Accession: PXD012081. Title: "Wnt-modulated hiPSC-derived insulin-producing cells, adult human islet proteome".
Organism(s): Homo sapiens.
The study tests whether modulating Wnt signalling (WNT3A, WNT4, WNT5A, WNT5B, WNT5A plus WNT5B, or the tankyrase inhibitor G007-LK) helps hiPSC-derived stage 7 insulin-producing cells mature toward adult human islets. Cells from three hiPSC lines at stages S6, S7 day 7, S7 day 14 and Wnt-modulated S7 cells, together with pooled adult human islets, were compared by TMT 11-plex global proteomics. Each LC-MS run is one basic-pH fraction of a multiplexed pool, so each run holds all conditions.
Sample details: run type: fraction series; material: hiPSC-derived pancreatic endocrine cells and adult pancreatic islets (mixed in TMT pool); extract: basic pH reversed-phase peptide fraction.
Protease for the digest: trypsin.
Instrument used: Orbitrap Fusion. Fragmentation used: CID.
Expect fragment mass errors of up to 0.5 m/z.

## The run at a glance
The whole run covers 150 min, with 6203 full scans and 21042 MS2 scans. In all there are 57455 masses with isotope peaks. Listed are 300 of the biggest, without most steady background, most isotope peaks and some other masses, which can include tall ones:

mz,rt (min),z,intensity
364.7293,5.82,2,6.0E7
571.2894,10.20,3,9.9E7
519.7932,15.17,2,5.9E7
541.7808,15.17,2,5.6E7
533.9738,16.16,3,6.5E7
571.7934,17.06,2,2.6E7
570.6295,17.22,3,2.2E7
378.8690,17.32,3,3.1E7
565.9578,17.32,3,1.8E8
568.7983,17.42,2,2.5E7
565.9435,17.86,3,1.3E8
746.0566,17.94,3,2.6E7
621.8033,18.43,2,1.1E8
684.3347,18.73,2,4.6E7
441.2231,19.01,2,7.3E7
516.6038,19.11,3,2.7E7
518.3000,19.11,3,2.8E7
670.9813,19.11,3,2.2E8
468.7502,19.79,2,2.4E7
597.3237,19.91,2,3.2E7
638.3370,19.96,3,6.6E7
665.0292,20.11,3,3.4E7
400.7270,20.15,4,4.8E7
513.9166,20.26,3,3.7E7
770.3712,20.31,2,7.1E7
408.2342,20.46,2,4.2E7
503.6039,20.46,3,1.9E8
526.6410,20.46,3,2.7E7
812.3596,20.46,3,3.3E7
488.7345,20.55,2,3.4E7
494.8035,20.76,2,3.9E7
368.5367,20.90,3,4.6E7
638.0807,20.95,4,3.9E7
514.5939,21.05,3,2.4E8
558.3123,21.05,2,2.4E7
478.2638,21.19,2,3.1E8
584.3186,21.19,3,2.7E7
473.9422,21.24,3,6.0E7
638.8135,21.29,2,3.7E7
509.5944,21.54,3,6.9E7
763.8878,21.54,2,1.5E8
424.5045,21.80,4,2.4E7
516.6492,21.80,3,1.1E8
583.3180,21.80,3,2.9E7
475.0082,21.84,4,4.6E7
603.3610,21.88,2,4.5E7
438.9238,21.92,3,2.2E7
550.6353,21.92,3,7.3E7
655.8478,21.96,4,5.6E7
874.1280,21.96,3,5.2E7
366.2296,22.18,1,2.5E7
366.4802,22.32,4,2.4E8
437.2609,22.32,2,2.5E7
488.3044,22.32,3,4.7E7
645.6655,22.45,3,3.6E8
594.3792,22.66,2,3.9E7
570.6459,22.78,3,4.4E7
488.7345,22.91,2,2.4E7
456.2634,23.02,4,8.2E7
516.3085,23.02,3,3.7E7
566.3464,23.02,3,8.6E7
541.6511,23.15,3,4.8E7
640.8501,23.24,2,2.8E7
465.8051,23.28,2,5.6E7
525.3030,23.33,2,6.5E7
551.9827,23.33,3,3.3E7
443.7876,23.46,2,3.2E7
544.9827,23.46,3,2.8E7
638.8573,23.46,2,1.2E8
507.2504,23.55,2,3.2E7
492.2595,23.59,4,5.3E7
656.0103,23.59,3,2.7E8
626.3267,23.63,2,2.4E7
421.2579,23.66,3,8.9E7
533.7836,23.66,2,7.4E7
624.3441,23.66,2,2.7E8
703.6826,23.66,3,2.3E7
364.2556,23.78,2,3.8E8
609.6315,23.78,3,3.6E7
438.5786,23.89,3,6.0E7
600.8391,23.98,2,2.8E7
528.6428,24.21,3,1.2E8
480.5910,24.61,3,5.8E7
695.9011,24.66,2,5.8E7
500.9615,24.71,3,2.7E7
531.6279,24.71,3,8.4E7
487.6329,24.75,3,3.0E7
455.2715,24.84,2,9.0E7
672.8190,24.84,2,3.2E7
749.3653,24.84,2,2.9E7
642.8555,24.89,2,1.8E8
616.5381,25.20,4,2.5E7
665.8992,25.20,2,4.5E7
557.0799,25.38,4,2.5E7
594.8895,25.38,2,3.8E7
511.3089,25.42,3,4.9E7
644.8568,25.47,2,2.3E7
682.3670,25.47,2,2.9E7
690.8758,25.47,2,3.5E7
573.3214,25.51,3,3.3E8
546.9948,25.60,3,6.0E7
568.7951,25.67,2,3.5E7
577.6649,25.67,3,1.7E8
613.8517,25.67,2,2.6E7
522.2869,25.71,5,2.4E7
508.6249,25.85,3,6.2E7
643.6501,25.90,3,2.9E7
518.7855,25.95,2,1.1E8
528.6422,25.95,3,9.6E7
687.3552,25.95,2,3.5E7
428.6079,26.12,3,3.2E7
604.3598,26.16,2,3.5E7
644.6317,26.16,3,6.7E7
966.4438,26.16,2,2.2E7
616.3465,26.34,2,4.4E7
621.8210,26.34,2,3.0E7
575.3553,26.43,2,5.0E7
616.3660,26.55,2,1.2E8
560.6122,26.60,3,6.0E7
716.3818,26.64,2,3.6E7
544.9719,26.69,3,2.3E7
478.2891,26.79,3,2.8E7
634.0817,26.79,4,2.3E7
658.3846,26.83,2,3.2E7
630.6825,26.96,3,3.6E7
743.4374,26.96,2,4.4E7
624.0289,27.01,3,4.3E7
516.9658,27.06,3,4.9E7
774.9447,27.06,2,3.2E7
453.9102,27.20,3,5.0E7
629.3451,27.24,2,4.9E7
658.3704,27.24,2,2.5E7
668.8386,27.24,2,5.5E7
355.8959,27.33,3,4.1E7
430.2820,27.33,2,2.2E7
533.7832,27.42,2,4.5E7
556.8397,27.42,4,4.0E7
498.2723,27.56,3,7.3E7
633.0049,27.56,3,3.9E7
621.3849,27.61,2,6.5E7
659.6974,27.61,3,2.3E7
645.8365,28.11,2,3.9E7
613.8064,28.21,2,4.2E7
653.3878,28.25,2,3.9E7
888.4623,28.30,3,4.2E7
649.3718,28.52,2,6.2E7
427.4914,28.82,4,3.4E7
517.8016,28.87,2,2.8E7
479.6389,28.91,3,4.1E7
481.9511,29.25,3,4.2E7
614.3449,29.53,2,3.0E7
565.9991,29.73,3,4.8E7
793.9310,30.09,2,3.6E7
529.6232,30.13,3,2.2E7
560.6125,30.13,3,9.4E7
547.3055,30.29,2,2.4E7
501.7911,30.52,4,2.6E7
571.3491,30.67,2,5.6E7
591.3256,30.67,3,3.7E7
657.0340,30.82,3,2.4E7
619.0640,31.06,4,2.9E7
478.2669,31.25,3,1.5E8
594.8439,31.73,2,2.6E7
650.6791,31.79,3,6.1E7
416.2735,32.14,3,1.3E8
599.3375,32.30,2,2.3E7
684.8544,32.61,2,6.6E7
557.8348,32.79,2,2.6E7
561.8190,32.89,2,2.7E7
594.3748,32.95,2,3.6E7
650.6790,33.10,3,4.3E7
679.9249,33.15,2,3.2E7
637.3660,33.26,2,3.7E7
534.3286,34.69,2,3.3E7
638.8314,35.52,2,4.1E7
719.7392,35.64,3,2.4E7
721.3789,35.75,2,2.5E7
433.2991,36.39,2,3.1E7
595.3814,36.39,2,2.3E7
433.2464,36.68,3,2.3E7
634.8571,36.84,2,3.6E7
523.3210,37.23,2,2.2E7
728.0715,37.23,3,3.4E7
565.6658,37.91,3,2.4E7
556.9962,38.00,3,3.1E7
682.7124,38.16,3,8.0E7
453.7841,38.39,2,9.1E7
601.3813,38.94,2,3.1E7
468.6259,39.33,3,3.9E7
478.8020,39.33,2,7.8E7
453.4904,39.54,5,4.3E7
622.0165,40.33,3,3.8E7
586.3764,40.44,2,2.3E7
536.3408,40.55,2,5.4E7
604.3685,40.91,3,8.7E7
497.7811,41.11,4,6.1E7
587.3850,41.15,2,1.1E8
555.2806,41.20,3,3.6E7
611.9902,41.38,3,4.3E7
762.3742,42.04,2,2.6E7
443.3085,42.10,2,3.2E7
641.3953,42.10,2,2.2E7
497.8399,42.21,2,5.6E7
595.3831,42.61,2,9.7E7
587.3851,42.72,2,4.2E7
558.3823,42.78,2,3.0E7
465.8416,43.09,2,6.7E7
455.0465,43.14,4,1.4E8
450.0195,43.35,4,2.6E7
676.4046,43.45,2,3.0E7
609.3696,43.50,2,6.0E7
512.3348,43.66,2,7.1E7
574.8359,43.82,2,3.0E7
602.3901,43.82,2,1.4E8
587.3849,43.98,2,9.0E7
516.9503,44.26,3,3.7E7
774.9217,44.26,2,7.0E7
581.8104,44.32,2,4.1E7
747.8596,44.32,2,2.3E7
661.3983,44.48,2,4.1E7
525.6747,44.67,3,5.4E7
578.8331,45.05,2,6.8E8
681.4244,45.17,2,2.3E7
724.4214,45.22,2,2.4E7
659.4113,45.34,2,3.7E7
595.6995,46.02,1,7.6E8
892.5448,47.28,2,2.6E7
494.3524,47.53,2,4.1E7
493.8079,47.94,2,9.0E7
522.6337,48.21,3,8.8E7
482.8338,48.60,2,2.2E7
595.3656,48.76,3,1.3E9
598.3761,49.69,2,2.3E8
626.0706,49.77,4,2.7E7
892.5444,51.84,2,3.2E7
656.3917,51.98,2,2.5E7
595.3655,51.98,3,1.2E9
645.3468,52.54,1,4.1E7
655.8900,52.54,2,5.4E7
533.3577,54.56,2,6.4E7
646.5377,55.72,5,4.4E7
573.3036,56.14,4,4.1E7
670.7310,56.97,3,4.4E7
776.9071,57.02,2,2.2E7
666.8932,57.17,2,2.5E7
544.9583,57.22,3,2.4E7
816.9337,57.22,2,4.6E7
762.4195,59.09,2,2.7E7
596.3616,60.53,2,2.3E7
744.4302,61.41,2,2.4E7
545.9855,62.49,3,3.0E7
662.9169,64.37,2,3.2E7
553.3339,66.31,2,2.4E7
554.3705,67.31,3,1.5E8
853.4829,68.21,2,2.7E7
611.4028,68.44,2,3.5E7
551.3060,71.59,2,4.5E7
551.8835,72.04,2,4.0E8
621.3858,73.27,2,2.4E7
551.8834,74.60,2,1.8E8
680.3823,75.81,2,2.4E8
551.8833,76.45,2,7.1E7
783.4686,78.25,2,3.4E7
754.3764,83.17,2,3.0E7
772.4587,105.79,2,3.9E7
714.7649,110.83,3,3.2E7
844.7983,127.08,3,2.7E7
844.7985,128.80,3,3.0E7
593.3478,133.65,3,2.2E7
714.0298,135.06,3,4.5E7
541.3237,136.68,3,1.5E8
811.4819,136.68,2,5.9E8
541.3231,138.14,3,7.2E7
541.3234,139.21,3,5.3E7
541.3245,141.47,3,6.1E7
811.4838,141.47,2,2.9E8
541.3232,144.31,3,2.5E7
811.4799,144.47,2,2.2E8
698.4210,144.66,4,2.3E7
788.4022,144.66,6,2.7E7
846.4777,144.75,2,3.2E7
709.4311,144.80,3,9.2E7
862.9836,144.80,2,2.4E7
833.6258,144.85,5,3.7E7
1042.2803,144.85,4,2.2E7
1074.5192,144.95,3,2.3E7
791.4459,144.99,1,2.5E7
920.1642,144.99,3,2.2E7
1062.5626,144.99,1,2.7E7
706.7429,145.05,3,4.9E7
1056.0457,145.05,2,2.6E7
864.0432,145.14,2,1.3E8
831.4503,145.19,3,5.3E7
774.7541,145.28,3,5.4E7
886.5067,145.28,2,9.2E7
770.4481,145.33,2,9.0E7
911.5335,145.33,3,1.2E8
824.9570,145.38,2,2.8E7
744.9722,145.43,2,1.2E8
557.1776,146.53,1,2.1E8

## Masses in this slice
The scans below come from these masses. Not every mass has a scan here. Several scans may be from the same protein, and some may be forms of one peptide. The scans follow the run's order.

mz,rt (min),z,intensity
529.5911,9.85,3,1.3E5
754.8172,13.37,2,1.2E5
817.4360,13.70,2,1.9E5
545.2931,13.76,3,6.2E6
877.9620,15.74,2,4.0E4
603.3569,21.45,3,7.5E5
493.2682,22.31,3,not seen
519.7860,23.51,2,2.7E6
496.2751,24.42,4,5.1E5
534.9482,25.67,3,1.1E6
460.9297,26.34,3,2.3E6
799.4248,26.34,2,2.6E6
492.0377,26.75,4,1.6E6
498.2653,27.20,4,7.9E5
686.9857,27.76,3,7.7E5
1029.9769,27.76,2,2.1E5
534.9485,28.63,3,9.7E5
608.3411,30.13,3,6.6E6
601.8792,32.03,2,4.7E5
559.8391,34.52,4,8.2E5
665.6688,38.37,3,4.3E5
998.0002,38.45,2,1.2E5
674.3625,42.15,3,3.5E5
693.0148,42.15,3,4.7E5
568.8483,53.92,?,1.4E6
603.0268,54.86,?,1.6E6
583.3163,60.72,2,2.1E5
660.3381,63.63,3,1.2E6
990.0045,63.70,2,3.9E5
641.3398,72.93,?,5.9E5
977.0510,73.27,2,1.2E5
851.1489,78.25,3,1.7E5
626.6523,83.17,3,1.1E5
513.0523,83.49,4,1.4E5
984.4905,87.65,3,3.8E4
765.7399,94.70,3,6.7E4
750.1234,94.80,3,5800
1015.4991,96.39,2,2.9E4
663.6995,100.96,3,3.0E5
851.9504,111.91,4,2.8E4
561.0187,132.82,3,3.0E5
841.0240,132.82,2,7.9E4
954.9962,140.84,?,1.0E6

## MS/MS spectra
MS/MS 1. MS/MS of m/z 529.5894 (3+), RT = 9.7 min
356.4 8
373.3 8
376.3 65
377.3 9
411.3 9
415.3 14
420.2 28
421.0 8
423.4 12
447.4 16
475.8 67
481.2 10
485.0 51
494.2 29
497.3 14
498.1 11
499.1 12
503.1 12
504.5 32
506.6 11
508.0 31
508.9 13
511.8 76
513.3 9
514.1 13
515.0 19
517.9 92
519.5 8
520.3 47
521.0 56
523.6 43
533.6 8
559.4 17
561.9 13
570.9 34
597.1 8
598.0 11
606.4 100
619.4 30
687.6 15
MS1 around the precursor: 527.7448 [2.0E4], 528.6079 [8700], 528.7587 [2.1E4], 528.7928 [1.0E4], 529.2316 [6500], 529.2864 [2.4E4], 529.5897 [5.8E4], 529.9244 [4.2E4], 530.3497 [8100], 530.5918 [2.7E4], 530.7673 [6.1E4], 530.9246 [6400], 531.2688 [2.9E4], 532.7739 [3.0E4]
Suggested sequence: [TMT6plex]-C[Carbamidomethyl]SM[Oxidation]NTEDGAK[TMT6plex]
Assignment confidence: 90%
Alternative assignments: none found
Peaks accounted for: y1 = 376.3, y1 iso1 = 377.3, b5 2+ = 420.2, y2 = 447.4, b6-H2O 2+ = 475.8, b6 2+ = 485.0, y3 = 504.5, b8 2+ = 570.9, b9 2+ = 606.4, y4 = 619.4

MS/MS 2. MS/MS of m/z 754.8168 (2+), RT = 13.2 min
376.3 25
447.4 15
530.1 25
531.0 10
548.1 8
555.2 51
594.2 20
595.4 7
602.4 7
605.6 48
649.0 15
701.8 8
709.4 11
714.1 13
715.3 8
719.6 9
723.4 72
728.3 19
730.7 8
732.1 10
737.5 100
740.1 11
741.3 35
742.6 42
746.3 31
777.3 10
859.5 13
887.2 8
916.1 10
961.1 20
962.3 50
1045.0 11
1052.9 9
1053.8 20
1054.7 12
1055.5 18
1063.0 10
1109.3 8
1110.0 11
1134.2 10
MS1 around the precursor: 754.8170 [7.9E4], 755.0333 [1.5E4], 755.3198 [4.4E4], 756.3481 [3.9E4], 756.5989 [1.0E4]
Suggested sequence: none found

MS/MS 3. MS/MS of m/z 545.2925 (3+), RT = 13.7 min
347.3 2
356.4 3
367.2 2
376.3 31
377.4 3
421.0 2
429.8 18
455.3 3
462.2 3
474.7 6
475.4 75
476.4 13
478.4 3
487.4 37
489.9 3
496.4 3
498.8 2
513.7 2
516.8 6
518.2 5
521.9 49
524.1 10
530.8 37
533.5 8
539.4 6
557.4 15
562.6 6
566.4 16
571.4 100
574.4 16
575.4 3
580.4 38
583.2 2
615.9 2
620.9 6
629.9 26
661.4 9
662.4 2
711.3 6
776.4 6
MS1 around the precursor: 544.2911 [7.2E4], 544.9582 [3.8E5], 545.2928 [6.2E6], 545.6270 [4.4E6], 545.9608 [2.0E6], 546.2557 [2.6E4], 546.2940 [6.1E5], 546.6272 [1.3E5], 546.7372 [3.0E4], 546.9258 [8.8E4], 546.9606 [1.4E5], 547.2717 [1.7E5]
Suggested sequence: [TMT6plex]-HESQM[Oxidation]DSVVK[TMT6plex]
Assignment confidence: 99%
Alternative assignments: none found
Peaks accounted for: b1 = 367.2, y1 = 376.3, y1 iso1 = 377.4, b5 2+ = 429.8, y6 2+ = 462.2, y2 = 475.4, y2 iso1 = 476.4, b6 2+ = 487.4, b7-H2O 2+ = 521.9, b7 2+ = 530.8, y3-NH3 = 557.4, b8-H2O 2+ = 571.4, y3 = 574.4, y3 iso1 = 575.4, b8 2+ = 580.4, b3 = 583.2, b9 2+ = 629.9, y4 = 661.4, y4 iso1 = 662.4, b4 = 711.3, y5 = 776.4

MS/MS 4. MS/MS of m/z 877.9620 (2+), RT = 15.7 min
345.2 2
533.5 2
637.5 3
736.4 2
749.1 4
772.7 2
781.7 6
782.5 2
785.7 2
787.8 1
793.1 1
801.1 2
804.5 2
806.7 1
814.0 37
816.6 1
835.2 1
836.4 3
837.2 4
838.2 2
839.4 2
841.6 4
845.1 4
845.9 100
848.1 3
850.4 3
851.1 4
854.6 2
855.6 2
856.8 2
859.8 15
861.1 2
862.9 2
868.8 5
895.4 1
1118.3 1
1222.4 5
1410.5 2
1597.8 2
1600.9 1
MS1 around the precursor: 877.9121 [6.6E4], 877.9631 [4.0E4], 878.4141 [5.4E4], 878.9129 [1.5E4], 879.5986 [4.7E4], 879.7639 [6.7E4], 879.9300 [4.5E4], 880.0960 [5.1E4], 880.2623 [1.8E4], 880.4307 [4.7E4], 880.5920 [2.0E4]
Suggested sequence: [TMT6plex]-DTSPSSGSAVSSSK[TMT6plex]
Assignment confidence: 90%
Alternative assignments: none found
Peaks accounted for: b1 = 345.2, y4 = 637.5, parent-H2O 2+ = 868.8

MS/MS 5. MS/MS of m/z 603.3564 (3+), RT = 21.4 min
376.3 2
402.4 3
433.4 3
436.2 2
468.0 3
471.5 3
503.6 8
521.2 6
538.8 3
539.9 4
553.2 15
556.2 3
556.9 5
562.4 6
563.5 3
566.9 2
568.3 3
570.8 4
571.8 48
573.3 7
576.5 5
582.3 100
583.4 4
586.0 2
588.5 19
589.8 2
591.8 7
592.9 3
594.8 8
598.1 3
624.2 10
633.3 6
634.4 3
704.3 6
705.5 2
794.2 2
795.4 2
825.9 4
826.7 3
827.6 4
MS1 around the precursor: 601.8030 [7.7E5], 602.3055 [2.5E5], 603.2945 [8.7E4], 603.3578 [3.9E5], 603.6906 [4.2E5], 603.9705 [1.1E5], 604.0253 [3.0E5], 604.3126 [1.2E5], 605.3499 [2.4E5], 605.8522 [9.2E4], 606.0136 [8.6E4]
Suggested sequence: [TMT6plex]-K[TMT6plex]AM[Oxidation]EAVAAQ[Deamidated]GK[TMT6plex]
Assignment confidence: 99%
Alternative assignments: none found
Peaks accounted for: y1 = 376.3, y2 = 433.4, b6 2+ = 553.2, y3 = 562.4, y3 iso1 = 563.5, b7 2+ = 588.5, b8 2+ = 624.2, y4 = 633.3, y4 iso1 = 634.4, y5 = 704.3, y5 iso1 = 705.5

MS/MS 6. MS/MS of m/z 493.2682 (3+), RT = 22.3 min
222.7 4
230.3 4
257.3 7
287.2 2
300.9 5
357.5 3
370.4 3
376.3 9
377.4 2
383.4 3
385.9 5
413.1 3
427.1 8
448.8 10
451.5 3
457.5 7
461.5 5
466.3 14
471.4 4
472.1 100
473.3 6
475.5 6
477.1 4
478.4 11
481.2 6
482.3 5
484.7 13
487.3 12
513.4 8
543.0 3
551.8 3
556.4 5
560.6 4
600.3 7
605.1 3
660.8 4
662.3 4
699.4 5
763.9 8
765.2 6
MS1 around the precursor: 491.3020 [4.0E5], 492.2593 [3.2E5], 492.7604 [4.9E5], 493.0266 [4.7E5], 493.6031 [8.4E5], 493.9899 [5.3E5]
Suggested sequence: [TMT6plex]-M[Oxidation]QMELSHK[TMT6plex]
Assignment confidence: 90%
Alternative assignments: [TMT6plex]-MQM[Oxidation]ELSHK[TMT6plex] (prob. 10%)
Peaks accounted for (top candidate): y1 = 376.3, y6-H2O 2+ = 478.4, y2 = 513.4, y3 = 600.3, b4 = 765.2

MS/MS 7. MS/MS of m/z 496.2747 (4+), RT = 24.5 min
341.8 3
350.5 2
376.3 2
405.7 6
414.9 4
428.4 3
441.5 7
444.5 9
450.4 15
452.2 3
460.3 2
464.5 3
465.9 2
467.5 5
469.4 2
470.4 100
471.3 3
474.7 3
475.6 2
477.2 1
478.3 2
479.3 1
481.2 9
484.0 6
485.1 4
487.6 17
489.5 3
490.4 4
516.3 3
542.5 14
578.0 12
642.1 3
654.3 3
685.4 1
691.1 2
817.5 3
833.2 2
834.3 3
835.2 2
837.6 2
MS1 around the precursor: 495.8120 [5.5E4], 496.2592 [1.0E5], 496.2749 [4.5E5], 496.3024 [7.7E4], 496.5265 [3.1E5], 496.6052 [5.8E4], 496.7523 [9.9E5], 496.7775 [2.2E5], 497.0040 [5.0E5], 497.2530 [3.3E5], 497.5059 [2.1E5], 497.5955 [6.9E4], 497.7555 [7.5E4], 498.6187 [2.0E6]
Suggested sequence: [TMT6plex]-GATGPSQAVPPVEHHLR
Assignment confidence: 90%
Alternative assignments: none found
Peaks accounted for: y7 2+ = 444.5, b8 2+ = 450.4, b4 = 516.3, y9 2+ or y15 3+ = 542.5, y10 2+ = 578.0

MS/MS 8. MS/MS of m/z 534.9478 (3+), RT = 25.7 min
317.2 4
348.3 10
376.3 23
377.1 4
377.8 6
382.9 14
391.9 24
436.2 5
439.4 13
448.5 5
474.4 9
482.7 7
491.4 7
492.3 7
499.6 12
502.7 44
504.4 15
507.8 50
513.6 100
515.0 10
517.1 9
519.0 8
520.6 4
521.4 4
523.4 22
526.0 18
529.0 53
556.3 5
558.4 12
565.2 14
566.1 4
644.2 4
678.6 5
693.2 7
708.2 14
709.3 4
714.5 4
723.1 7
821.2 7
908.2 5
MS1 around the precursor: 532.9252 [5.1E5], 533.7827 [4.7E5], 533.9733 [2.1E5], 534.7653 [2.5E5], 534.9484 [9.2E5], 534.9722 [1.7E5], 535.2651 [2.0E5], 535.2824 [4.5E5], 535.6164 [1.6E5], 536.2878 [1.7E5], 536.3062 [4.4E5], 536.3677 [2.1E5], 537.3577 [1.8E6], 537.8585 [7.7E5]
Suggested sequence: [TMT6plex]-SIQHSISM[Oxidation]PAMR
Assignment confidence: 98%
Alternative assignments: none found
Peaks accounted for: b1 = 317.2, b4 2+ = 348.3, b5 2+ or y10 3+ = 391.9, b6-H2O 2+ = 439.4, b6 2+ = 448.5, y4 = 474.4, y9 2+ = 523.4, parent-H2O 3+ = 529.0, b3 = 558.4, b8 2+ = 565.2, y6 = 708.2, y6 iso1 = 709.3, y7 = 821.2

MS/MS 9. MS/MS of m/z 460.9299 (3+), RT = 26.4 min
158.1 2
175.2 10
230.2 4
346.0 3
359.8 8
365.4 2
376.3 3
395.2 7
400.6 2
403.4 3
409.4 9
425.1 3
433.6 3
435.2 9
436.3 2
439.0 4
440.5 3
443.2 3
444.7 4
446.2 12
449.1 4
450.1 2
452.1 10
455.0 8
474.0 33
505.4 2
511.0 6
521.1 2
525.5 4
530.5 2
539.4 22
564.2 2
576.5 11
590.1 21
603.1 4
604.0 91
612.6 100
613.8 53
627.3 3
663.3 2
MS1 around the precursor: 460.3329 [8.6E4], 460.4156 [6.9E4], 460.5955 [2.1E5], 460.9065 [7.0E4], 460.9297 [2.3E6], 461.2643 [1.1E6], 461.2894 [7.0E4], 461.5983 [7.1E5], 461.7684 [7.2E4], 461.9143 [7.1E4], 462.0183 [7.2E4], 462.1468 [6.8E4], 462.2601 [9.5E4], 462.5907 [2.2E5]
Suggested sequence: [TMT6plex]-MK[TMT6plex]VEMER
Assignment confidence: 99%
Alternative assignments: none found
Peaks accounted for: y1 = 175.2, b2 2+ = 359.8, b3 2+ = 409.4, y3 = 435.2, y3 iso1 = 436.3, parent-H2O 3+ = 455.0, b4 2+ = 474.0, y6 2+ = 511.0, b5 2+ = 539.4, y4 = 564.2, b6 2+ = 604.0, y5 = 663.3

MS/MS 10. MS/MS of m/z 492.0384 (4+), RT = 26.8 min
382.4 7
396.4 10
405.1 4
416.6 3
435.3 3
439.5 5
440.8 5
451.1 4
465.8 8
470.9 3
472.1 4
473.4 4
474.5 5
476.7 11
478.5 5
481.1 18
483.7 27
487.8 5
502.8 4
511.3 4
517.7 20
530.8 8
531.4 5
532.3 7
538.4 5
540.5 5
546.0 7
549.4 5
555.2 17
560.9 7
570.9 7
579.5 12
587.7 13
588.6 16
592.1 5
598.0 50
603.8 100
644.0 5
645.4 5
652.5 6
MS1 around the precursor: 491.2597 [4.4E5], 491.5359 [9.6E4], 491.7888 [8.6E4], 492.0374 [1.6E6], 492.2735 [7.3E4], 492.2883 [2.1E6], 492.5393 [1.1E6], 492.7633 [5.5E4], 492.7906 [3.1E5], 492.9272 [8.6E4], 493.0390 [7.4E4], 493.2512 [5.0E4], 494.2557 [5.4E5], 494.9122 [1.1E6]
Suggested sequence: [TMT6plex]-RYLENGK[TMT6plex]ETLQR
Assignment confidence: 99%
Alternative assignments: none found
Peaks accounted for: b4 2+ = 396.4, b8 3+ = 483.7, b2 = 549.4, b10 3+ = 555.2, y8 2+ = 587.7, b11 3+ = 598.0

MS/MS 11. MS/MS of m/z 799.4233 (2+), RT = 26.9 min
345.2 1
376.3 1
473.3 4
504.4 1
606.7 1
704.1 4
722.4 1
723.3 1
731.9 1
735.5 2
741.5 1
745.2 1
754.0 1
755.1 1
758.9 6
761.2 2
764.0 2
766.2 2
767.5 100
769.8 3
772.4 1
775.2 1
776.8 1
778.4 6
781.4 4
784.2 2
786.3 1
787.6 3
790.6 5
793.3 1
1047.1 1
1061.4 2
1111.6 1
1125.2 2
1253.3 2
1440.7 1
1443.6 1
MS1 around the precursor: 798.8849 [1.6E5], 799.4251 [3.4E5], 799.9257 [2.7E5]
Suggested sequence: [TMT6plex]-QDM[Oxidation]ANAFAQK[TMT6plex]
Assignment confidence: 90%
Alternative assignments: none found
Peaks accounted for: y1 = 376.3, b2 = 473.3, y2 = 504.4, b5-H2O = 787.6, parent-H2O 2+ = 790.6

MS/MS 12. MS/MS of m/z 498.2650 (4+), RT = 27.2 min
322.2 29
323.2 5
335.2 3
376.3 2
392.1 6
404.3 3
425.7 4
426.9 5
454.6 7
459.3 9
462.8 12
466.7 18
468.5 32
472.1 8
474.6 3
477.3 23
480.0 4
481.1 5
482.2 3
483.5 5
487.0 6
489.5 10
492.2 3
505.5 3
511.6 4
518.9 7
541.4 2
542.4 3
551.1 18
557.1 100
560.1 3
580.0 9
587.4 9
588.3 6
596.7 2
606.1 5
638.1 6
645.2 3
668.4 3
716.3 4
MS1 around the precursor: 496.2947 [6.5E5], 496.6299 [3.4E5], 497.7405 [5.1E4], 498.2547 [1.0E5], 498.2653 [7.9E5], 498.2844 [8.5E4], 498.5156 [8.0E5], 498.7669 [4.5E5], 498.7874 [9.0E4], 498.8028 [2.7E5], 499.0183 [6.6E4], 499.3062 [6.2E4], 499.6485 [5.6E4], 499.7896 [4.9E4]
Suggested sequence: [TMT6plex]-NDEGATHEK[TMT6plex]LDFR
Assignment confidence: 99%
Alternative assignments: none found
Peaks accounted for: y2 = 322.2, b2 = 459.3, y10 3+ = 468.5, b11 3+ = 557.1, y7 2+ = 587.4, b4 = 645.2, b5 = 716.3

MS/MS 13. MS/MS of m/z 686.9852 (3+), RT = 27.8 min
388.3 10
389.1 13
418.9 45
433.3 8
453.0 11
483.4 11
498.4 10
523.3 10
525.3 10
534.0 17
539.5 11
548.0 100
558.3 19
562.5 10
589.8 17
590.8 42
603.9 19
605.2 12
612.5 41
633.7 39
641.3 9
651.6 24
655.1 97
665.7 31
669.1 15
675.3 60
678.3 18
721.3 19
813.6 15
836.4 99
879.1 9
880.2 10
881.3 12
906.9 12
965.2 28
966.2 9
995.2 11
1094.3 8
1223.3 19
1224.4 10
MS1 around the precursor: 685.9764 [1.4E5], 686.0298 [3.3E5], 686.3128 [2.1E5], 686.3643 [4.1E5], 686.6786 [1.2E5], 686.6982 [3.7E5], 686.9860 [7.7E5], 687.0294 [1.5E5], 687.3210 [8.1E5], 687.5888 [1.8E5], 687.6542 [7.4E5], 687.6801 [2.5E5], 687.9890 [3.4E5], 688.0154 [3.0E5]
Suggested sequence: [TMT6plex]-NTIYC[Carbamidomethyl]NVEPSESNM[Oxidation]R
Assignment confidence: 99%
Alternative assignments: none found
Peaks accounted for: y7 2+ = 418.9, y8 2+ = 483.4, y4 = 523.3, b7 2+ = 548.0, b3 = 558.3, y10 2+ = 589.8, b8 2+ = 612.5, b4 = 721.3, y7 = 836.4, b5 = 881.3, y8 = 965.2, y8 iso1 = 966.2, b6 = 995.2, b7 = 1094.3, b8 = 1223.3, b8 iso1 = 1224.4

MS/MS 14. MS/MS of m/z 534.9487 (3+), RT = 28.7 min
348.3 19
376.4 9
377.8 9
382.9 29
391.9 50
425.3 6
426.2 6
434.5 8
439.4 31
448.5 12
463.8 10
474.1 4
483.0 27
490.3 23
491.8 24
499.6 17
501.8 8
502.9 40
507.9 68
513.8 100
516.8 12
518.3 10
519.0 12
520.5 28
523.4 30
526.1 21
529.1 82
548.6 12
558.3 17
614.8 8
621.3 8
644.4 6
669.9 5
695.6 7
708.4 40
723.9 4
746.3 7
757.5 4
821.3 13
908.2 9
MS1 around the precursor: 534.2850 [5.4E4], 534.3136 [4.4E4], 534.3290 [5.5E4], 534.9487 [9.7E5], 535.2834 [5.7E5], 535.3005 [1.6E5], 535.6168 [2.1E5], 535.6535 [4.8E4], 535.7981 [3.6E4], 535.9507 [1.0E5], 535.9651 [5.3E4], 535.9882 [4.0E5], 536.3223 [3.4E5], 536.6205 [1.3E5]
Same precursor as scan 8, but 3 min later. A modification may sit on another residue here, which would move the fragments between the two sites. Recurring here: that scan's b3, b4 2+, b6 2+, y6, y7 and y9 2+.
Suggested sequence: [TMT6plex]-SIQHSISMPAM[Oxidation]R
Assignment confidence: 85%
Alternative assignments: [TMT6plex]-SIQHSISM[Oxidation]PAMR (prob. 15%)
Peaks accounted for (top candidate): b4 2+ = 348.3, b5 2+ or y10 3+ = 391.9, b6-H2O 2+ = 439.4, b6 2+ = 448.5, b7-H2O 2+ = 483.0, y4 = 490.3, b7 2+ = 491.8, y9 2+ = 523.4, parent-H2O 3+ = 529.1, b3 = 558.3, y5 = 621.3, b4 = 695.6, y6 = 708.4, y7 = 821.3

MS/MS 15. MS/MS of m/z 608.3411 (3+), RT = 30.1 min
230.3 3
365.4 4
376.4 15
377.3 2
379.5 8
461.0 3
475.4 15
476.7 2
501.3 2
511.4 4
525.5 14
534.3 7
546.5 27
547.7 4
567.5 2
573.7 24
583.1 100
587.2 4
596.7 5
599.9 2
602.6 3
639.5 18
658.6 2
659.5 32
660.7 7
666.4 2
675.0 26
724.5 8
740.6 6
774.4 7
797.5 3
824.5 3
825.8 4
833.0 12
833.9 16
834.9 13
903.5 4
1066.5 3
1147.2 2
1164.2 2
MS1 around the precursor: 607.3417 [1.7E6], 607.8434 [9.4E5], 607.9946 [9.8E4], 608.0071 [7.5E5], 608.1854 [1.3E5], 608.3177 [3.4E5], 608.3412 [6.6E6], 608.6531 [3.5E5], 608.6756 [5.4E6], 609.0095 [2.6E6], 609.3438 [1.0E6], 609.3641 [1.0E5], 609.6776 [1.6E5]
Suggested sequence: [TMT6plex]-NRQEYEDIAVK[TMT6plex]
Assignment confidence: 99%
Alternative assignments: none found
Peaks accounted for: y1 = 376.4, y1 iso1 = 377.3, b5 2+ = 461.0, y2 = 475.4, b6 2+ = 525.5, y3 = 546.5, y3 iso1 = 547.7, b7-H2O 2+ = 573.7, b7 2+ = 583.1, parent-H2O 3+ = 602.6, b8 2+ = 639.5, y4 = 659.5, b9 2+ = 675.0, b10 2+ = 724.5, y5 = 774.4, y7 = 1066.5

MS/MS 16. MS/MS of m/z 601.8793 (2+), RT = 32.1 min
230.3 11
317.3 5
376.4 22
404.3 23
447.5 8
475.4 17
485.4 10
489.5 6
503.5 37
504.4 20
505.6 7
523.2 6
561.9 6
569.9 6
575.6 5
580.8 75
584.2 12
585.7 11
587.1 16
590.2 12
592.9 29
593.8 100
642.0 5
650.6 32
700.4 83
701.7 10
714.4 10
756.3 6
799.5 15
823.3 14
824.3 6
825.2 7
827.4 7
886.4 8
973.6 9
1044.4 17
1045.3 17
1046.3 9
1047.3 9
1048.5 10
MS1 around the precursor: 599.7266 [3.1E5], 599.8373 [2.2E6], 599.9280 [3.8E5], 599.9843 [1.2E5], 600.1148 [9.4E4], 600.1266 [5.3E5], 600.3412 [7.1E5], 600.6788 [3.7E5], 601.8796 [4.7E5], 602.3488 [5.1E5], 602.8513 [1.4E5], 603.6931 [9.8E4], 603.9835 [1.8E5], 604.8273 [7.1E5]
Suggested sequence: [TMT6plex]-SSVPNLK[TMT6plex]
Assignment confidence: 85%
Alternative assignments: [TMT6plex]-SSVPNIK[TMT6plex] (prob. 10%)
Peaks accounted for (top candidate): b1 = 317.3, y1 = 376.4, b2 = 404.3, a3 = 475.4, b3-H2O = 485.4, y2 = 489.5, b3 = 503.5, parent-H2O 2+ = 592.9, parent-NH3 2+ = 593.8, y4 = 700.4, b5 = 714.4, y5 = 799.5, b6 = 827.4

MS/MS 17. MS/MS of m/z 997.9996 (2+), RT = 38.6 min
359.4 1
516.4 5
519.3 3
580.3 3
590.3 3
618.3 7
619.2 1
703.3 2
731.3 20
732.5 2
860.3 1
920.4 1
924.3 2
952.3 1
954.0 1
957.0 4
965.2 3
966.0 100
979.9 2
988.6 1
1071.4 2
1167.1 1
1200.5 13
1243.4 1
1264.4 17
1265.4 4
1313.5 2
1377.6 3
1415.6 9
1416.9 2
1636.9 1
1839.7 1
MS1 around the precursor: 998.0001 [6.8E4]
Suggested sequence: [TMT6plex]-EC[Carbamidomethyl]VLPGGETAGDM[Oxidation]GK[TMT6plex]
Assignment confidence: 99%
Alternative assignments: none found
Peaks accounted for: b2 = 519.3, y3 = 580.3, a3 = 590.3, b3 = 618.3, b3 iso1 = 619.2, a4 = 703.3, b4 = 731.3, b8 = 1071.4, b10 = 1243.4, y11 = 1264.4, y11 iso1 = 1265.4, y12 = 1377.6, b12 = 1415.6

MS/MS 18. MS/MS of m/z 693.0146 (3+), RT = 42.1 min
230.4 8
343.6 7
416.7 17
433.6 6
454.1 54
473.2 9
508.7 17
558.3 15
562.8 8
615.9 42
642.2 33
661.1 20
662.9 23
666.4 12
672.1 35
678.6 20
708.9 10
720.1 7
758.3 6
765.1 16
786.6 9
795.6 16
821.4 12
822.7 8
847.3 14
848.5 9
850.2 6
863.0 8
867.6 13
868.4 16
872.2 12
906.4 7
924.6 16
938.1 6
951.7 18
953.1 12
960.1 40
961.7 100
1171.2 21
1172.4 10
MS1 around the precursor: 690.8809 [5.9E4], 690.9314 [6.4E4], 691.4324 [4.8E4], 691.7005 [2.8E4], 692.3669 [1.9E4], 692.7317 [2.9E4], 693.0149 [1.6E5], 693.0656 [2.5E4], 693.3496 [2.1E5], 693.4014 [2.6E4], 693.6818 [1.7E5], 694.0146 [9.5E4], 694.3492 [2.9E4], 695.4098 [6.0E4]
Suggested sequence: [TMT6plex]-LYC[Carbamidomethyl]ETC[Carbamidomethyl]DK[TMT6plex]LTC[Carbamidomethyl]R
Assignment confidence: 99%
Alternative assignments: none found
Peaks accounted for: y5 2+ = 454.1, y8 2+ = 642.2, b3 = 666.4, b8 2+ = 765.1, y10 2+ = 786.6, b4 = 795.6, b9 2+ = 821.4, b10-H2O 2+ = 863.0, b10 2+ = 872.2, y5 = 906.4

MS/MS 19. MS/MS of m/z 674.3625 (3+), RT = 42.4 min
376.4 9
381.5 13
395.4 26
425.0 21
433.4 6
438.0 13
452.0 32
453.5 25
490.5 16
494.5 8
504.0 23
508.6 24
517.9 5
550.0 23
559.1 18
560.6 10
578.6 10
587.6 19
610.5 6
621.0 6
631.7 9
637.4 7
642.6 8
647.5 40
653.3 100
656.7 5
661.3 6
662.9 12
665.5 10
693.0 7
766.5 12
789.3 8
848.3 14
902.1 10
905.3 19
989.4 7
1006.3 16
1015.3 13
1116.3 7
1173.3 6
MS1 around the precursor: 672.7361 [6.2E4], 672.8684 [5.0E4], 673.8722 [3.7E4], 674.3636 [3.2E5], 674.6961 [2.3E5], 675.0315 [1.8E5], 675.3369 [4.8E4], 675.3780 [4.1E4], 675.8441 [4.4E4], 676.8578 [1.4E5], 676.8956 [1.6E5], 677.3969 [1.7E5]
Suggested sequence: [TMT6plex]-QM[Oxidation]FHIITGPNM[Oxidation]GGK[TMT6plex]
Assignment confidence: 99%
Alternative assignments: none found
Peaks accounted for: y1 or y5 2+ = 376.4, b4 2+ = 395.4, b5 2+ = 452.0, y7 2+ = 453.5, y8 2+ = 504.0, b6 2+ = 508.6, b7 2+ = 559.1, y9 2+ = 560.6, b8 2+ = 587.6, y4 = 637.4, b10 2+ = 693.0, b11 2+ = 766.5, b4 = 789.3, y6 = 848.3, b5 = 902.1, y7 = 905.3, y8-NH3 = 989.4, y8 = 1006.3, b6 = 1015.3, b7 = 1116.3, b8 = 1173.3

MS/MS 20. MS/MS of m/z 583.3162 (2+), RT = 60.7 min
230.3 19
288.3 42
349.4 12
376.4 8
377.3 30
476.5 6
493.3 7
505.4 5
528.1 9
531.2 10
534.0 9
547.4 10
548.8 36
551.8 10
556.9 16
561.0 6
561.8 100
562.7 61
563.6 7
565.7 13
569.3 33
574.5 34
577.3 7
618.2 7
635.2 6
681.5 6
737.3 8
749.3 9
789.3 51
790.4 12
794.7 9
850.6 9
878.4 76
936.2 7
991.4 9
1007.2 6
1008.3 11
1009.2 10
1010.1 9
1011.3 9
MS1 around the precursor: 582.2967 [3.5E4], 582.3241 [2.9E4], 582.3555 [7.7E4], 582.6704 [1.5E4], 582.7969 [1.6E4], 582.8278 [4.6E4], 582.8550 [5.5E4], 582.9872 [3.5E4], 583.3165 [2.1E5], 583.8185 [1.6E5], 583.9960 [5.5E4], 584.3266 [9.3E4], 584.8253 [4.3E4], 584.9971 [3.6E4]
Suggested sequence: [TMT6plex]-FPSGMEIR
Assignment confidence: 98%
Alternative assignments: none found
Peaks accounted for: y2 = 288.3, a1 = 349.4, b1 = 377.3, y4-NH3 = 531.2, parent-H2O 2+ = 574.5, b4 = 618.2, b5 = 749.3, y7 = 789.3, y7 iso1 = 790.4, b6 = 878.4, b7 = 991.4

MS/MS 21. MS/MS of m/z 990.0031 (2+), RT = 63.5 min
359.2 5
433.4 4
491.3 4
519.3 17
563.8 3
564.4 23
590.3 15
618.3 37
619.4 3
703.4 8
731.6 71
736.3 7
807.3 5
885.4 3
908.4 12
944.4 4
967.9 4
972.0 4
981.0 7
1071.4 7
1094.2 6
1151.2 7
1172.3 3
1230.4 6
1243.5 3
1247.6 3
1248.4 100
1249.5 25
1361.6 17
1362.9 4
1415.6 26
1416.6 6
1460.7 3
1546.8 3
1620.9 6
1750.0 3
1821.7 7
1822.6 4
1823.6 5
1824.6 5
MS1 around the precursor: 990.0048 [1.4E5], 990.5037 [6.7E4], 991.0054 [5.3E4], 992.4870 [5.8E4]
Against scan 17, this peptide measures about 15.99 Da lighter. Recurring here: scan 17's b2, b3, b8, b10 and b12. Moved by the same mass: that scan's y3 to 564.4, y11 to 1248.4, y12 to 1361.6.
Suggested sequence: [TMT6plex]-EC[Carbamidomethyl]VLPGGETAGDMGK[TMT6plex]
Assignment confidence: 99%
Alternative assignments: none found
Peaks accounted for: y2 = 433.4, a2 = 491.3, b2 = 519.3, y3 = 564.4, a3 = 590.3, b3 = 618.3, b3 iso1 = 619.4, a4 = 703.4, y5 = 736.3, y6 = 807.3, b6 = 885.4, y7 = 908.4, parent-H2O 2+ = 981.0, b8 = 1071.4, y11-H2O = 1230.4, b10 = 1243.5, y11 = 1248.4, y11 iso1 = 1249.5, y12 = 1361.6, b12 = 1415.6, b12 iso1 = 1416.6, y13 = 1460.7, b13 = 1546.8, y14 = 1620.9

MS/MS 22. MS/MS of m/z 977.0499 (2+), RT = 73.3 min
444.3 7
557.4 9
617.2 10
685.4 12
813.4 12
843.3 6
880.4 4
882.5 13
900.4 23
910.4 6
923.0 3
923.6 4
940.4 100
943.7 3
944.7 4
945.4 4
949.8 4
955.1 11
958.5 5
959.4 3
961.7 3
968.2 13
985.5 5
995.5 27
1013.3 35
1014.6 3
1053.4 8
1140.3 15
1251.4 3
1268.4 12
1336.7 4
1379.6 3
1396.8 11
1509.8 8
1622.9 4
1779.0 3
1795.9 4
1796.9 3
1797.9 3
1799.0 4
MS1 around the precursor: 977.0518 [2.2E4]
Suggested sequence: [TMT6plex]-TLLQQSLPPESQQVR
Assignment confidence: 99%
Alternative assignments: none found
Peaks accounted for: b2 = 444.3, b3 = 557.4, y5 = 617.2, b4 = 685.4, b5 = 813.4, y7 = 843.3, b6-H2O = 882.5, b6 = 900.4, y8 = 940.4, parent-H2O 2+ = 968.2, a7 = 985.5, b7-H2O = 995.5, b7 = 1013.3, y9 = 1053.4, y10 = 1140.3, y11-NH3 = 1251.4, y11 = 1268.4, b10 = 1336.7, y12-NH3 = 1379.6, y12 = 1396.8, y13 = 1509.8, y14 = 1622.9, b14 = 1779.0

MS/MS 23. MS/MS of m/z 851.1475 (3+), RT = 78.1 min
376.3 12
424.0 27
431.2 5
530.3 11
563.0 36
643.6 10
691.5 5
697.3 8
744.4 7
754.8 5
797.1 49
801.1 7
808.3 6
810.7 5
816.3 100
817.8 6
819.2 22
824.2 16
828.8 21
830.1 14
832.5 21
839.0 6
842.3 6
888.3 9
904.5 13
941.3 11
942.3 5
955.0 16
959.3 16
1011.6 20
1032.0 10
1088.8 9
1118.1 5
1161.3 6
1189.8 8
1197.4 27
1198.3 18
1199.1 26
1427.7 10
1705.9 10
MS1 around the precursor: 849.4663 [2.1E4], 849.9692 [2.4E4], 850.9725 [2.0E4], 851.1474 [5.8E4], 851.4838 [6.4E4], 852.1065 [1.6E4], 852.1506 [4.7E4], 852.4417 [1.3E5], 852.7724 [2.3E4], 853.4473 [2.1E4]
Suggested sequence: [TMT6plex]-SNVLTGSAPQQDYDK[TMT6plex]LK[TMT6plex]
Assignment confidence: 99%
Alternative assignments: none found
Peaks accounted for: y1 = 376.3, y3 2+ = 424.0, b2 = 431.2, b3 = 530.3, y5 2+ = 563.0, b4 = 643.6, b5 = 744.4, y9 2+ = 797.1, y3-H2O = 828.8, y10 2+ = 832.5, b7 = 888.3, y12 2+ = 904.5, y13 2+ = 955.0, b8 = 959.3, y14 2+ = 1011.6, b15 2+ = 1032.0, b16 2+ = 1088.8, y16 2+ = 1118.1, b12 = 1427.7, b14 = 1705.9

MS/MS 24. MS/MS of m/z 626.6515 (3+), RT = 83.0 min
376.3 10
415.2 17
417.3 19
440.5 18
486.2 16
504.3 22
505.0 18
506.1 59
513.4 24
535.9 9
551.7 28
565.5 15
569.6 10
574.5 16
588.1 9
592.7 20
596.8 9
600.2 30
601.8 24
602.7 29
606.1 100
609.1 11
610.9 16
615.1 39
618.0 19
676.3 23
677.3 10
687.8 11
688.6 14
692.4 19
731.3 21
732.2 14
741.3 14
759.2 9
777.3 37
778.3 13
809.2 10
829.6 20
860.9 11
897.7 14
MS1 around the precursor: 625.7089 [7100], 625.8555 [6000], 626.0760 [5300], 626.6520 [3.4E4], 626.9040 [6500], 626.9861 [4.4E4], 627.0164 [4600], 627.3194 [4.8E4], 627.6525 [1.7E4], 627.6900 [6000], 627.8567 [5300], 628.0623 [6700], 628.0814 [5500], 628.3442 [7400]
Suggested sequence: [TMT6plex]-AVIPMSC[Carbamidomethyl]ITN[Deamidated]GSGANR
Assignment confidence: 80%
Alternative assignments: none found
Peaks accounted for: y4 = 417.3, y5 = 504.3, b3 = 513.4, y11 2+ = 569.6, b9 2+ = 601.8, y7 = 676.3, y7 iso1 = 677.3, b11 2+ = 687.8, y8 = 777.3, y8 iso1 = 778.3

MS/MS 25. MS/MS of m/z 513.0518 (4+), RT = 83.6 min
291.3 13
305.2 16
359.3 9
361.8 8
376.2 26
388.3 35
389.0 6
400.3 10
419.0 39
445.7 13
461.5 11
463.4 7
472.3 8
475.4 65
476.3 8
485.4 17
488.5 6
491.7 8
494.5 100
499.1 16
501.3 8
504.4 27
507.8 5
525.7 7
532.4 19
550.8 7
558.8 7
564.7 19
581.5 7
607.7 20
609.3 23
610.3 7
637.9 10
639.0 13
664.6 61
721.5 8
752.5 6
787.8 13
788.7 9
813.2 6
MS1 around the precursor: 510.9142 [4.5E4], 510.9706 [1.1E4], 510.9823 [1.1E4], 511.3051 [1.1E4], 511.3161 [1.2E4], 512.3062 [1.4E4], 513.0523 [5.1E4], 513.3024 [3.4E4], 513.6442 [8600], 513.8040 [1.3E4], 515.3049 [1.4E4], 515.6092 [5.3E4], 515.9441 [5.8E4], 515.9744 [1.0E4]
Suggested sequence: [TMT6plex]-ELHINLIPN[Deamidated]K[TMT6plex]QDR
Assignment confidence: 90%
Alternative assignments: none found
Peaks accounted for: b3 2+ = 305.2, b1 = 359.3, y4 2+ = 388.3, b5 2+ = 419.0, y5 2+ = 445.7, b2 = 472.3, b6 2+ = 475.4, y6-H2O 2+ = 485.4, y6 2+ = 494.5, y7 2+ = 550.8, y12 3+ = 564.7, y8 2+ = 607.7, b3 = 609.3, b3 iso1 = 610.3, b9 2+ = 637.9, y9 2+ = 664.6

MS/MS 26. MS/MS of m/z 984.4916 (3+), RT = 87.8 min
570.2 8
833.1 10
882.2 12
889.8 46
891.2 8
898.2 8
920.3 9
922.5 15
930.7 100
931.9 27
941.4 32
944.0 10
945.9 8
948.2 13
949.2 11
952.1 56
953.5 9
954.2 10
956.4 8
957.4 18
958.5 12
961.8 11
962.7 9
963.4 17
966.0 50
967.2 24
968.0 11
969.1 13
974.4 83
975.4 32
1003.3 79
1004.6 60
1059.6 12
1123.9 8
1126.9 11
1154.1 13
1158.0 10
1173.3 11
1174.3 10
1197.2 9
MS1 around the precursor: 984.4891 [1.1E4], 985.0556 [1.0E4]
Suggested sequence: no confident match

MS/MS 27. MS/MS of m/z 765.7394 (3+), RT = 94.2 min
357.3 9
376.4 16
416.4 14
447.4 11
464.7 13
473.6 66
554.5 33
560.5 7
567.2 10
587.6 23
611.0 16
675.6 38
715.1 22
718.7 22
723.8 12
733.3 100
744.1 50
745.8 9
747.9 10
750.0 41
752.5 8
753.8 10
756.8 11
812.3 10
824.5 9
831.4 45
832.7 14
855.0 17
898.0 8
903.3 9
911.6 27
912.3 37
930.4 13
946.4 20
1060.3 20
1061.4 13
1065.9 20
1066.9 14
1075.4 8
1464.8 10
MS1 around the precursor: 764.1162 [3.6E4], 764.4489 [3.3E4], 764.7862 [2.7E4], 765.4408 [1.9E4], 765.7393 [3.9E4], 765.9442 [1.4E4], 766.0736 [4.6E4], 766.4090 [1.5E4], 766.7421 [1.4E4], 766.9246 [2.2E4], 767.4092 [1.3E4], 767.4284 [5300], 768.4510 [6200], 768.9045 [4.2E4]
Suggested sequence: [TMT6plex]-SHIAEGPADLEDPFNPK[TMT6plex]
Assignment confidence: 99%
Alternative assignments: none found
Peaks accounted for: y1 = 376.4, y5 2+ = 416.4, y2 = 473.6, b9 2+ = 554.5, b3 = 567.2, y3 = 587.6, b10 2+ = 611.0, b11 2+ = 675.6, b12-H2O 2+ = 723.8, b12 2+ = 733.3, b6 = 824.5, y5 = 831.4, b14 2+ = 855.0, b15 2+ = 912.3, y6 = 946.4, y7 = 1075.4, b12 = 1464.8

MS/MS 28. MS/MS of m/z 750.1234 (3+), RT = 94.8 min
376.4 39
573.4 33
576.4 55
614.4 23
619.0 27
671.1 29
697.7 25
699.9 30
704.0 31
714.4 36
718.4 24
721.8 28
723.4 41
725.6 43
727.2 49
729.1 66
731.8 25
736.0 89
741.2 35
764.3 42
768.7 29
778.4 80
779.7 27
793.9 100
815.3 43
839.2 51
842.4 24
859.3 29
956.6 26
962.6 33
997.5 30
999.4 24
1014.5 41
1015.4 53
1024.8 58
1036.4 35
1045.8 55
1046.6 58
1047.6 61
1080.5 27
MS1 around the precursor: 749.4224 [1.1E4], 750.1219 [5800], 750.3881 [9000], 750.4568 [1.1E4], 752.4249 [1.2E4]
Suggested sequence: [TMT6plex]-EGVVVEVATK[TMT6plex]PAAYK[TMT6plex]
Assignment confidence: 90%
Alternative assignments: none found
Peaks accounted for: y1 = 376.4, b4 = 614.4, y7 2+ = 619.0, y9 2+ = 704.0, b10 2+ = 736.0, y10 2+ = 768.7, y5 = 778.4, b6 = 842.4

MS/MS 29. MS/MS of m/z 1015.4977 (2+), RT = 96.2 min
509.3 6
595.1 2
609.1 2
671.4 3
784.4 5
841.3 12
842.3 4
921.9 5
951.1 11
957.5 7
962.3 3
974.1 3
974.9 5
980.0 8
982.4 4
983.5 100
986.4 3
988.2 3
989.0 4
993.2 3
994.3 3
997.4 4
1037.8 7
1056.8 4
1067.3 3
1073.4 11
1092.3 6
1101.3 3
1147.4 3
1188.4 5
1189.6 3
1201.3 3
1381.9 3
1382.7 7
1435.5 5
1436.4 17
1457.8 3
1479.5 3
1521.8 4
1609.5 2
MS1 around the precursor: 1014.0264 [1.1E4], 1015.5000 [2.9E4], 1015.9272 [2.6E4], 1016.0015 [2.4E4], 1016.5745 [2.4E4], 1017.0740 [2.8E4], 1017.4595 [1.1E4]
Suggested sequence: [TMT6plex]-MLTNAM[Oxidation]EVTGLDGNYR
Assignment confidence: 30%
Alternative assignments: [TMT6plex]-M[Oxidation]LTNAMEVTGLDGNYR (prob. 30%)
Peaks accounted for (top candidate): y4 = 509.3, b12 = 1521.8

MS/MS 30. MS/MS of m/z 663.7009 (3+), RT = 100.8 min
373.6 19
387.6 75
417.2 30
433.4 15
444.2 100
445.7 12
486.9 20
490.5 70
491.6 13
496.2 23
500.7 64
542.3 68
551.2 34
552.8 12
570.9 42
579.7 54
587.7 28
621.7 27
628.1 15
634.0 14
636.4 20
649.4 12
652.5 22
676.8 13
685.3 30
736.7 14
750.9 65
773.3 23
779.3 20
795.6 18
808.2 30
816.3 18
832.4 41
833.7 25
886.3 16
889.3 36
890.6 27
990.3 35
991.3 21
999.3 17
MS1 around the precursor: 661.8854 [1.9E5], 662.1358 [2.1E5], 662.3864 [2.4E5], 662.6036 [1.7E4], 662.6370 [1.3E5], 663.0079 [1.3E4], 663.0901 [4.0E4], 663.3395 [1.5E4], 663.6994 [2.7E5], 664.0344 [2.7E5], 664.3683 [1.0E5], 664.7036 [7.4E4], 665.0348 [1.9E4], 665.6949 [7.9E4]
Suggested sequence: [TMT6plex]-QMFHIITGPNMGGK[TMT6plex]
Assignment confidence: 99%
Alternative assignments: none found
Peaks accounted for: b4 2+ = 387.6, y2 = 433.4, b5 2+ = 444.2, y7 2+ = 445.7, y8-H2O 2+ = 486.9, y3 = 490.5, y3 iso1 = 491.6, y8 2+ = 496.2, b7 2+ = 551.2, y9 2+ = 552.8, b8 2+ = 579.7, b9 2+ = 628.1, b3 = 636.4, b10 2+ = 685.3, y12 2+ = 750.9, b4 = 773.3, b12 2+ = 779.3, y13 2+ = 816.3, y6 = 832.4, b5 = 886.3, y7 = 889.3, y8 = 990.3, y8 iso1 = 991.3

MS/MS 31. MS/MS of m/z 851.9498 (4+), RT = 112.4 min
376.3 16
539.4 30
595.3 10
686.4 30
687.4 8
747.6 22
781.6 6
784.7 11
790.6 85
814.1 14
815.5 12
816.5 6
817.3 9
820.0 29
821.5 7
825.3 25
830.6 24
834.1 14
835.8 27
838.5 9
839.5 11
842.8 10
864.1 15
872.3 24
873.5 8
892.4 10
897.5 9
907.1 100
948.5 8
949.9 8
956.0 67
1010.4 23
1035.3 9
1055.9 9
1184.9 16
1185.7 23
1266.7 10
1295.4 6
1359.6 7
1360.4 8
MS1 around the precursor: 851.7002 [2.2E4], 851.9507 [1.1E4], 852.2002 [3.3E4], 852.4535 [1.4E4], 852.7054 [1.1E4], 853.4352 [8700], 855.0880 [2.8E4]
Suggested sequence: [TMT6plex]-TK[TMT6plex]PIWTRNPDDITNEEYGEFYK[TMT6plex] at M+1
Assignment confidence: 90%
Alternative assignments: none found
Peaks accounted for: y1 = 376.3, y2 = 539.4, b11 3+ = 595.3, y3 = 686.4, y3 iso1 = 687.4, b15 3+ = 747.6, b16 3+ = 790.6, y4 = 815.5, y4 iso1 = 816.5, b18 3+ = 864.1, y5 = 872.3, y5 iso1 = 873.5, b11 2+ = 892.4, b19 3+ = 907.1, b12 2+ = 948.5, b20 3+ = 956.0, b21 3+ = 1010.4, b14 2+ = 1055.9, b6 = 1185.7, b17 2+ = 1266.7, b18 2+ = 1295.4, b19 2+ = 1359.6

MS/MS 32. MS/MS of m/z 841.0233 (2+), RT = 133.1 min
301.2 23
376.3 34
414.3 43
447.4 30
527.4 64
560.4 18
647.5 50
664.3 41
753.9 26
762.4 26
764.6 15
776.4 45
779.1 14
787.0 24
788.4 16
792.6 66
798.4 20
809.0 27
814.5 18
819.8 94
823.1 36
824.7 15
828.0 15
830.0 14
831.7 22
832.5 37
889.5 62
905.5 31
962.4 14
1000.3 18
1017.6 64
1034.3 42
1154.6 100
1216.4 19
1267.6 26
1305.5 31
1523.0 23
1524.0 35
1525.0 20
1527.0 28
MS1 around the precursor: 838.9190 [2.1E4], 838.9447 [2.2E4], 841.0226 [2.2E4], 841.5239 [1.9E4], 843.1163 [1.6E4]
Suggested sequence: [TMT6plex]-ALLHQLESLAK[TMT6plex]
Assignment confidence: 99%
Alternative assignments: none found
Peaks accounted for: b1 = 301.2, y1 = 376.3, b2 = 414.3, y2 = 447.4, b3 = 527.4, y3 = 560.4, y4 = 647.5, b4 = 664.3, y5 = 776.4, b5 = 792.6, parent-H2O 2+ = 832.5, y6 = 889.5, b6 = 905.5, y7 = 1017.6, y8 = 1154.6, y9 = 1267.6, b10 = 1305.5

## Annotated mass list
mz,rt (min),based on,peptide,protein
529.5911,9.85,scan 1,[TMT6plex]-C[Carbamidomethyl]SM[Oxidation]NTEDGAK[TMT6plex],UBE2O
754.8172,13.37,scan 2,unassigned,-
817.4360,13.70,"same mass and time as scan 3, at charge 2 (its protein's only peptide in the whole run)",[TMT6plex]-HESQM[Oxidation]DSVVK[TMT6plex],REEP5 (rests on one peptide)
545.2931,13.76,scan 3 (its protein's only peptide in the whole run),[TMT6plex]-HESQM[Oxidation]DSVVK[TMT6plex],REEP5 (rests on one peptide)
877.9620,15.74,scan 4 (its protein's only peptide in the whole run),[TMT6plex]-DTSPSSGSAVSSSK[TMT6plex],PPHLN1 (rests on one peptide)
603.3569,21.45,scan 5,[TMT6plex]-K[TMT6plex]AM[Oxidation]EAVAAQ[Deamidated]GK[TMT6plex],PGAM1 (or a close relative)
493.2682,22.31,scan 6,[TMT6plex]-M[Oxidation]QMELSHK[TMT6plex] (site uncertain),MAD1L1
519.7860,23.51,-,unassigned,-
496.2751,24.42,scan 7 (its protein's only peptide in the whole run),[TMT6plex]-GATGPSQAVPPVEHHLR,HEXD (rests on one peptide)
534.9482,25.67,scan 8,[TMT6plex]-SIQHSISM[Oxidation]PAMR,TPD52 (or a close relative)
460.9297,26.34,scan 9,[TMT6plex]-MK[TMT6plex]VEMER,HK2
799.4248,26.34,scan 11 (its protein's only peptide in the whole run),[TMT6plex]-QDM[Oxidation]ANAFAQK[TMT6plex],ELMO2 (rests on one peptide)
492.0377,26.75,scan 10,[TMT6plex]-RYLENGK[TMT6plex]ETLQR,HLA-A (or a close relative)
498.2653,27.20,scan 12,[TMT6plex]-NDEGATHEK[TMT6plex]LDFR,AP3D1
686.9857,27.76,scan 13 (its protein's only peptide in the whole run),[TMT6plex]-NTIYC[Carbamidomethyl]NVEPSESNM[Oxidation]R,MED12 (rests on one peptide)
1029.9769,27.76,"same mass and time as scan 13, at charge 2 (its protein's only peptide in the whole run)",[TMT6plex]-NTIYC[Carbamidomethyl]NVEPSESNM[Oxidation]R,MED12 (rests on one peptide)
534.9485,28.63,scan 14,[TMT6plex]-SIQHSISMPAM[Oxidation]R (site uncertain),TPD52 (or a close relative)
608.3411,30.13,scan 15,[TMT6plex]-NRQEYEDIAVK[TMT6plex],OGT
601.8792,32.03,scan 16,[TMT6plex]-SSVPNLK[TMT6plex],MAP1S (or a close relative)
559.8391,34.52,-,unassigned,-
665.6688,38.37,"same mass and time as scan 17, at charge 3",[TMT6plex]-EC[Carbamidomethyl]VLPGGETAGDM[Oxidation]GK[TMT6plex],MSH2
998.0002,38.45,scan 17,[TMT6plex]-EC[Carbamidomethyl]VLPGGETAGDM[Oxidation]GK[TMT6plex],MSH2
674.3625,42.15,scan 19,[TMT6plex]-QM[Oxidation]FHIITGPNM[Oxidation]GGK[TMT6plex],MSH2
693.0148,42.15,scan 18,[TMT6plex]-LYC[Carbamidomethyl]ETC[Carbamidomethyl]DK[TMT6plex]LTC[Carbamidomethyl]R,TRIM24
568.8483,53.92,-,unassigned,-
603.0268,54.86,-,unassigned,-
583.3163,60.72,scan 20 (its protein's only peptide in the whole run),[TMT6plex]-FPSGMEIR,POGK (rests on one peptide)
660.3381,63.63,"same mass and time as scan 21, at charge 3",[TMT6plex]-EC[Carbamidomethyl]VLPGGETAGDMGK[TMT6plex],MSH2
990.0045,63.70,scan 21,[TMT6plex]-EC[Carbamidomethyl]VLPGGETAGDMGK[TMT6plex],MSH2
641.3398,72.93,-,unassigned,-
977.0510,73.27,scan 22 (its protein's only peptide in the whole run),[TMT6plex]-TLLQQSLPPESQQVR,GGA1 (rests on one peptide)
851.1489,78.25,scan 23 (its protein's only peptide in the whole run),[TMT6plex]-SNVLTGSAPQQDYDK[TMT6plex]LK[TMT6plex],ZNF532 (rests on one peptide)
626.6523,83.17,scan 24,[TMT6plex]-AVIPMSC[Carbamidomethyl]ITN[Deamidated]GSGANR (uncertain),"EML4, if the peptide is right"
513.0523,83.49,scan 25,[TMT6plex]-ELHINLIPN[Deamidated]K[TMT6plex]QDR,HSP90AA1
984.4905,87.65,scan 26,unassigned,-
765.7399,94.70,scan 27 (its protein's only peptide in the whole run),[TMT6plex]-SHIAEGPADLEDPFNPK[TMT6plex],DDX28 (rests on one peptide)
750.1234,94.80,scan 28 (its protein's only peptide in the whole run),[TMT6plex]-EGVVVEVATK[TMT6plex]PAAYK[TMT6plex],CIC (rests on one peptide)
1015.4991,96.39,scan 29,[TMT6plex]-MLTNAM[Oxidation]EVTGLDGNYR (only a guess),"MTOR, if the peptide is right"
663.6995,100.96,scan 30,[TMT6plex]-QMFHIITGPNMGGK[TMT6plex],MSH2
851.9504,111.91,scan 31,[TMT6plex]-TK[TMT6plex]PIWTRNPDDITNEEYGEFYK[TMT6plex] at M+1,HSP90AA1
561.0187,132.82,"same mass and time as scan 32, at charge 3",[TMT6plex]-ALLHQLESLAK[TMT6plex],TRIM24
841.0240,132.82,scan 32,[TMT6plex]-ALLHQLESLAK[TMT6plex],TRIM24
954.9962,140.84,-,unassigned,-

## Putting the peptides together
- Scans 17, 19, 21 and 30: 2 peptides of DNA mismatch repair protein Msh2 (MSH2, P43246). These scans cover residues 198-212 and 662-675 of its 934 residues.
- Scans 18 and 32: 2 peptides of Transcription intermediary factor 1-alpha (TRIM24, O15164). These scans cover residues 233-244 and 326-336 of its 1050 residues.
- Scans 25 and 31: 2 peptides of Heat shock protein HSP 90-alpha (HSP90AA1, P07900). These scans cover residues 75-87 and 293-314 of its 732 residues.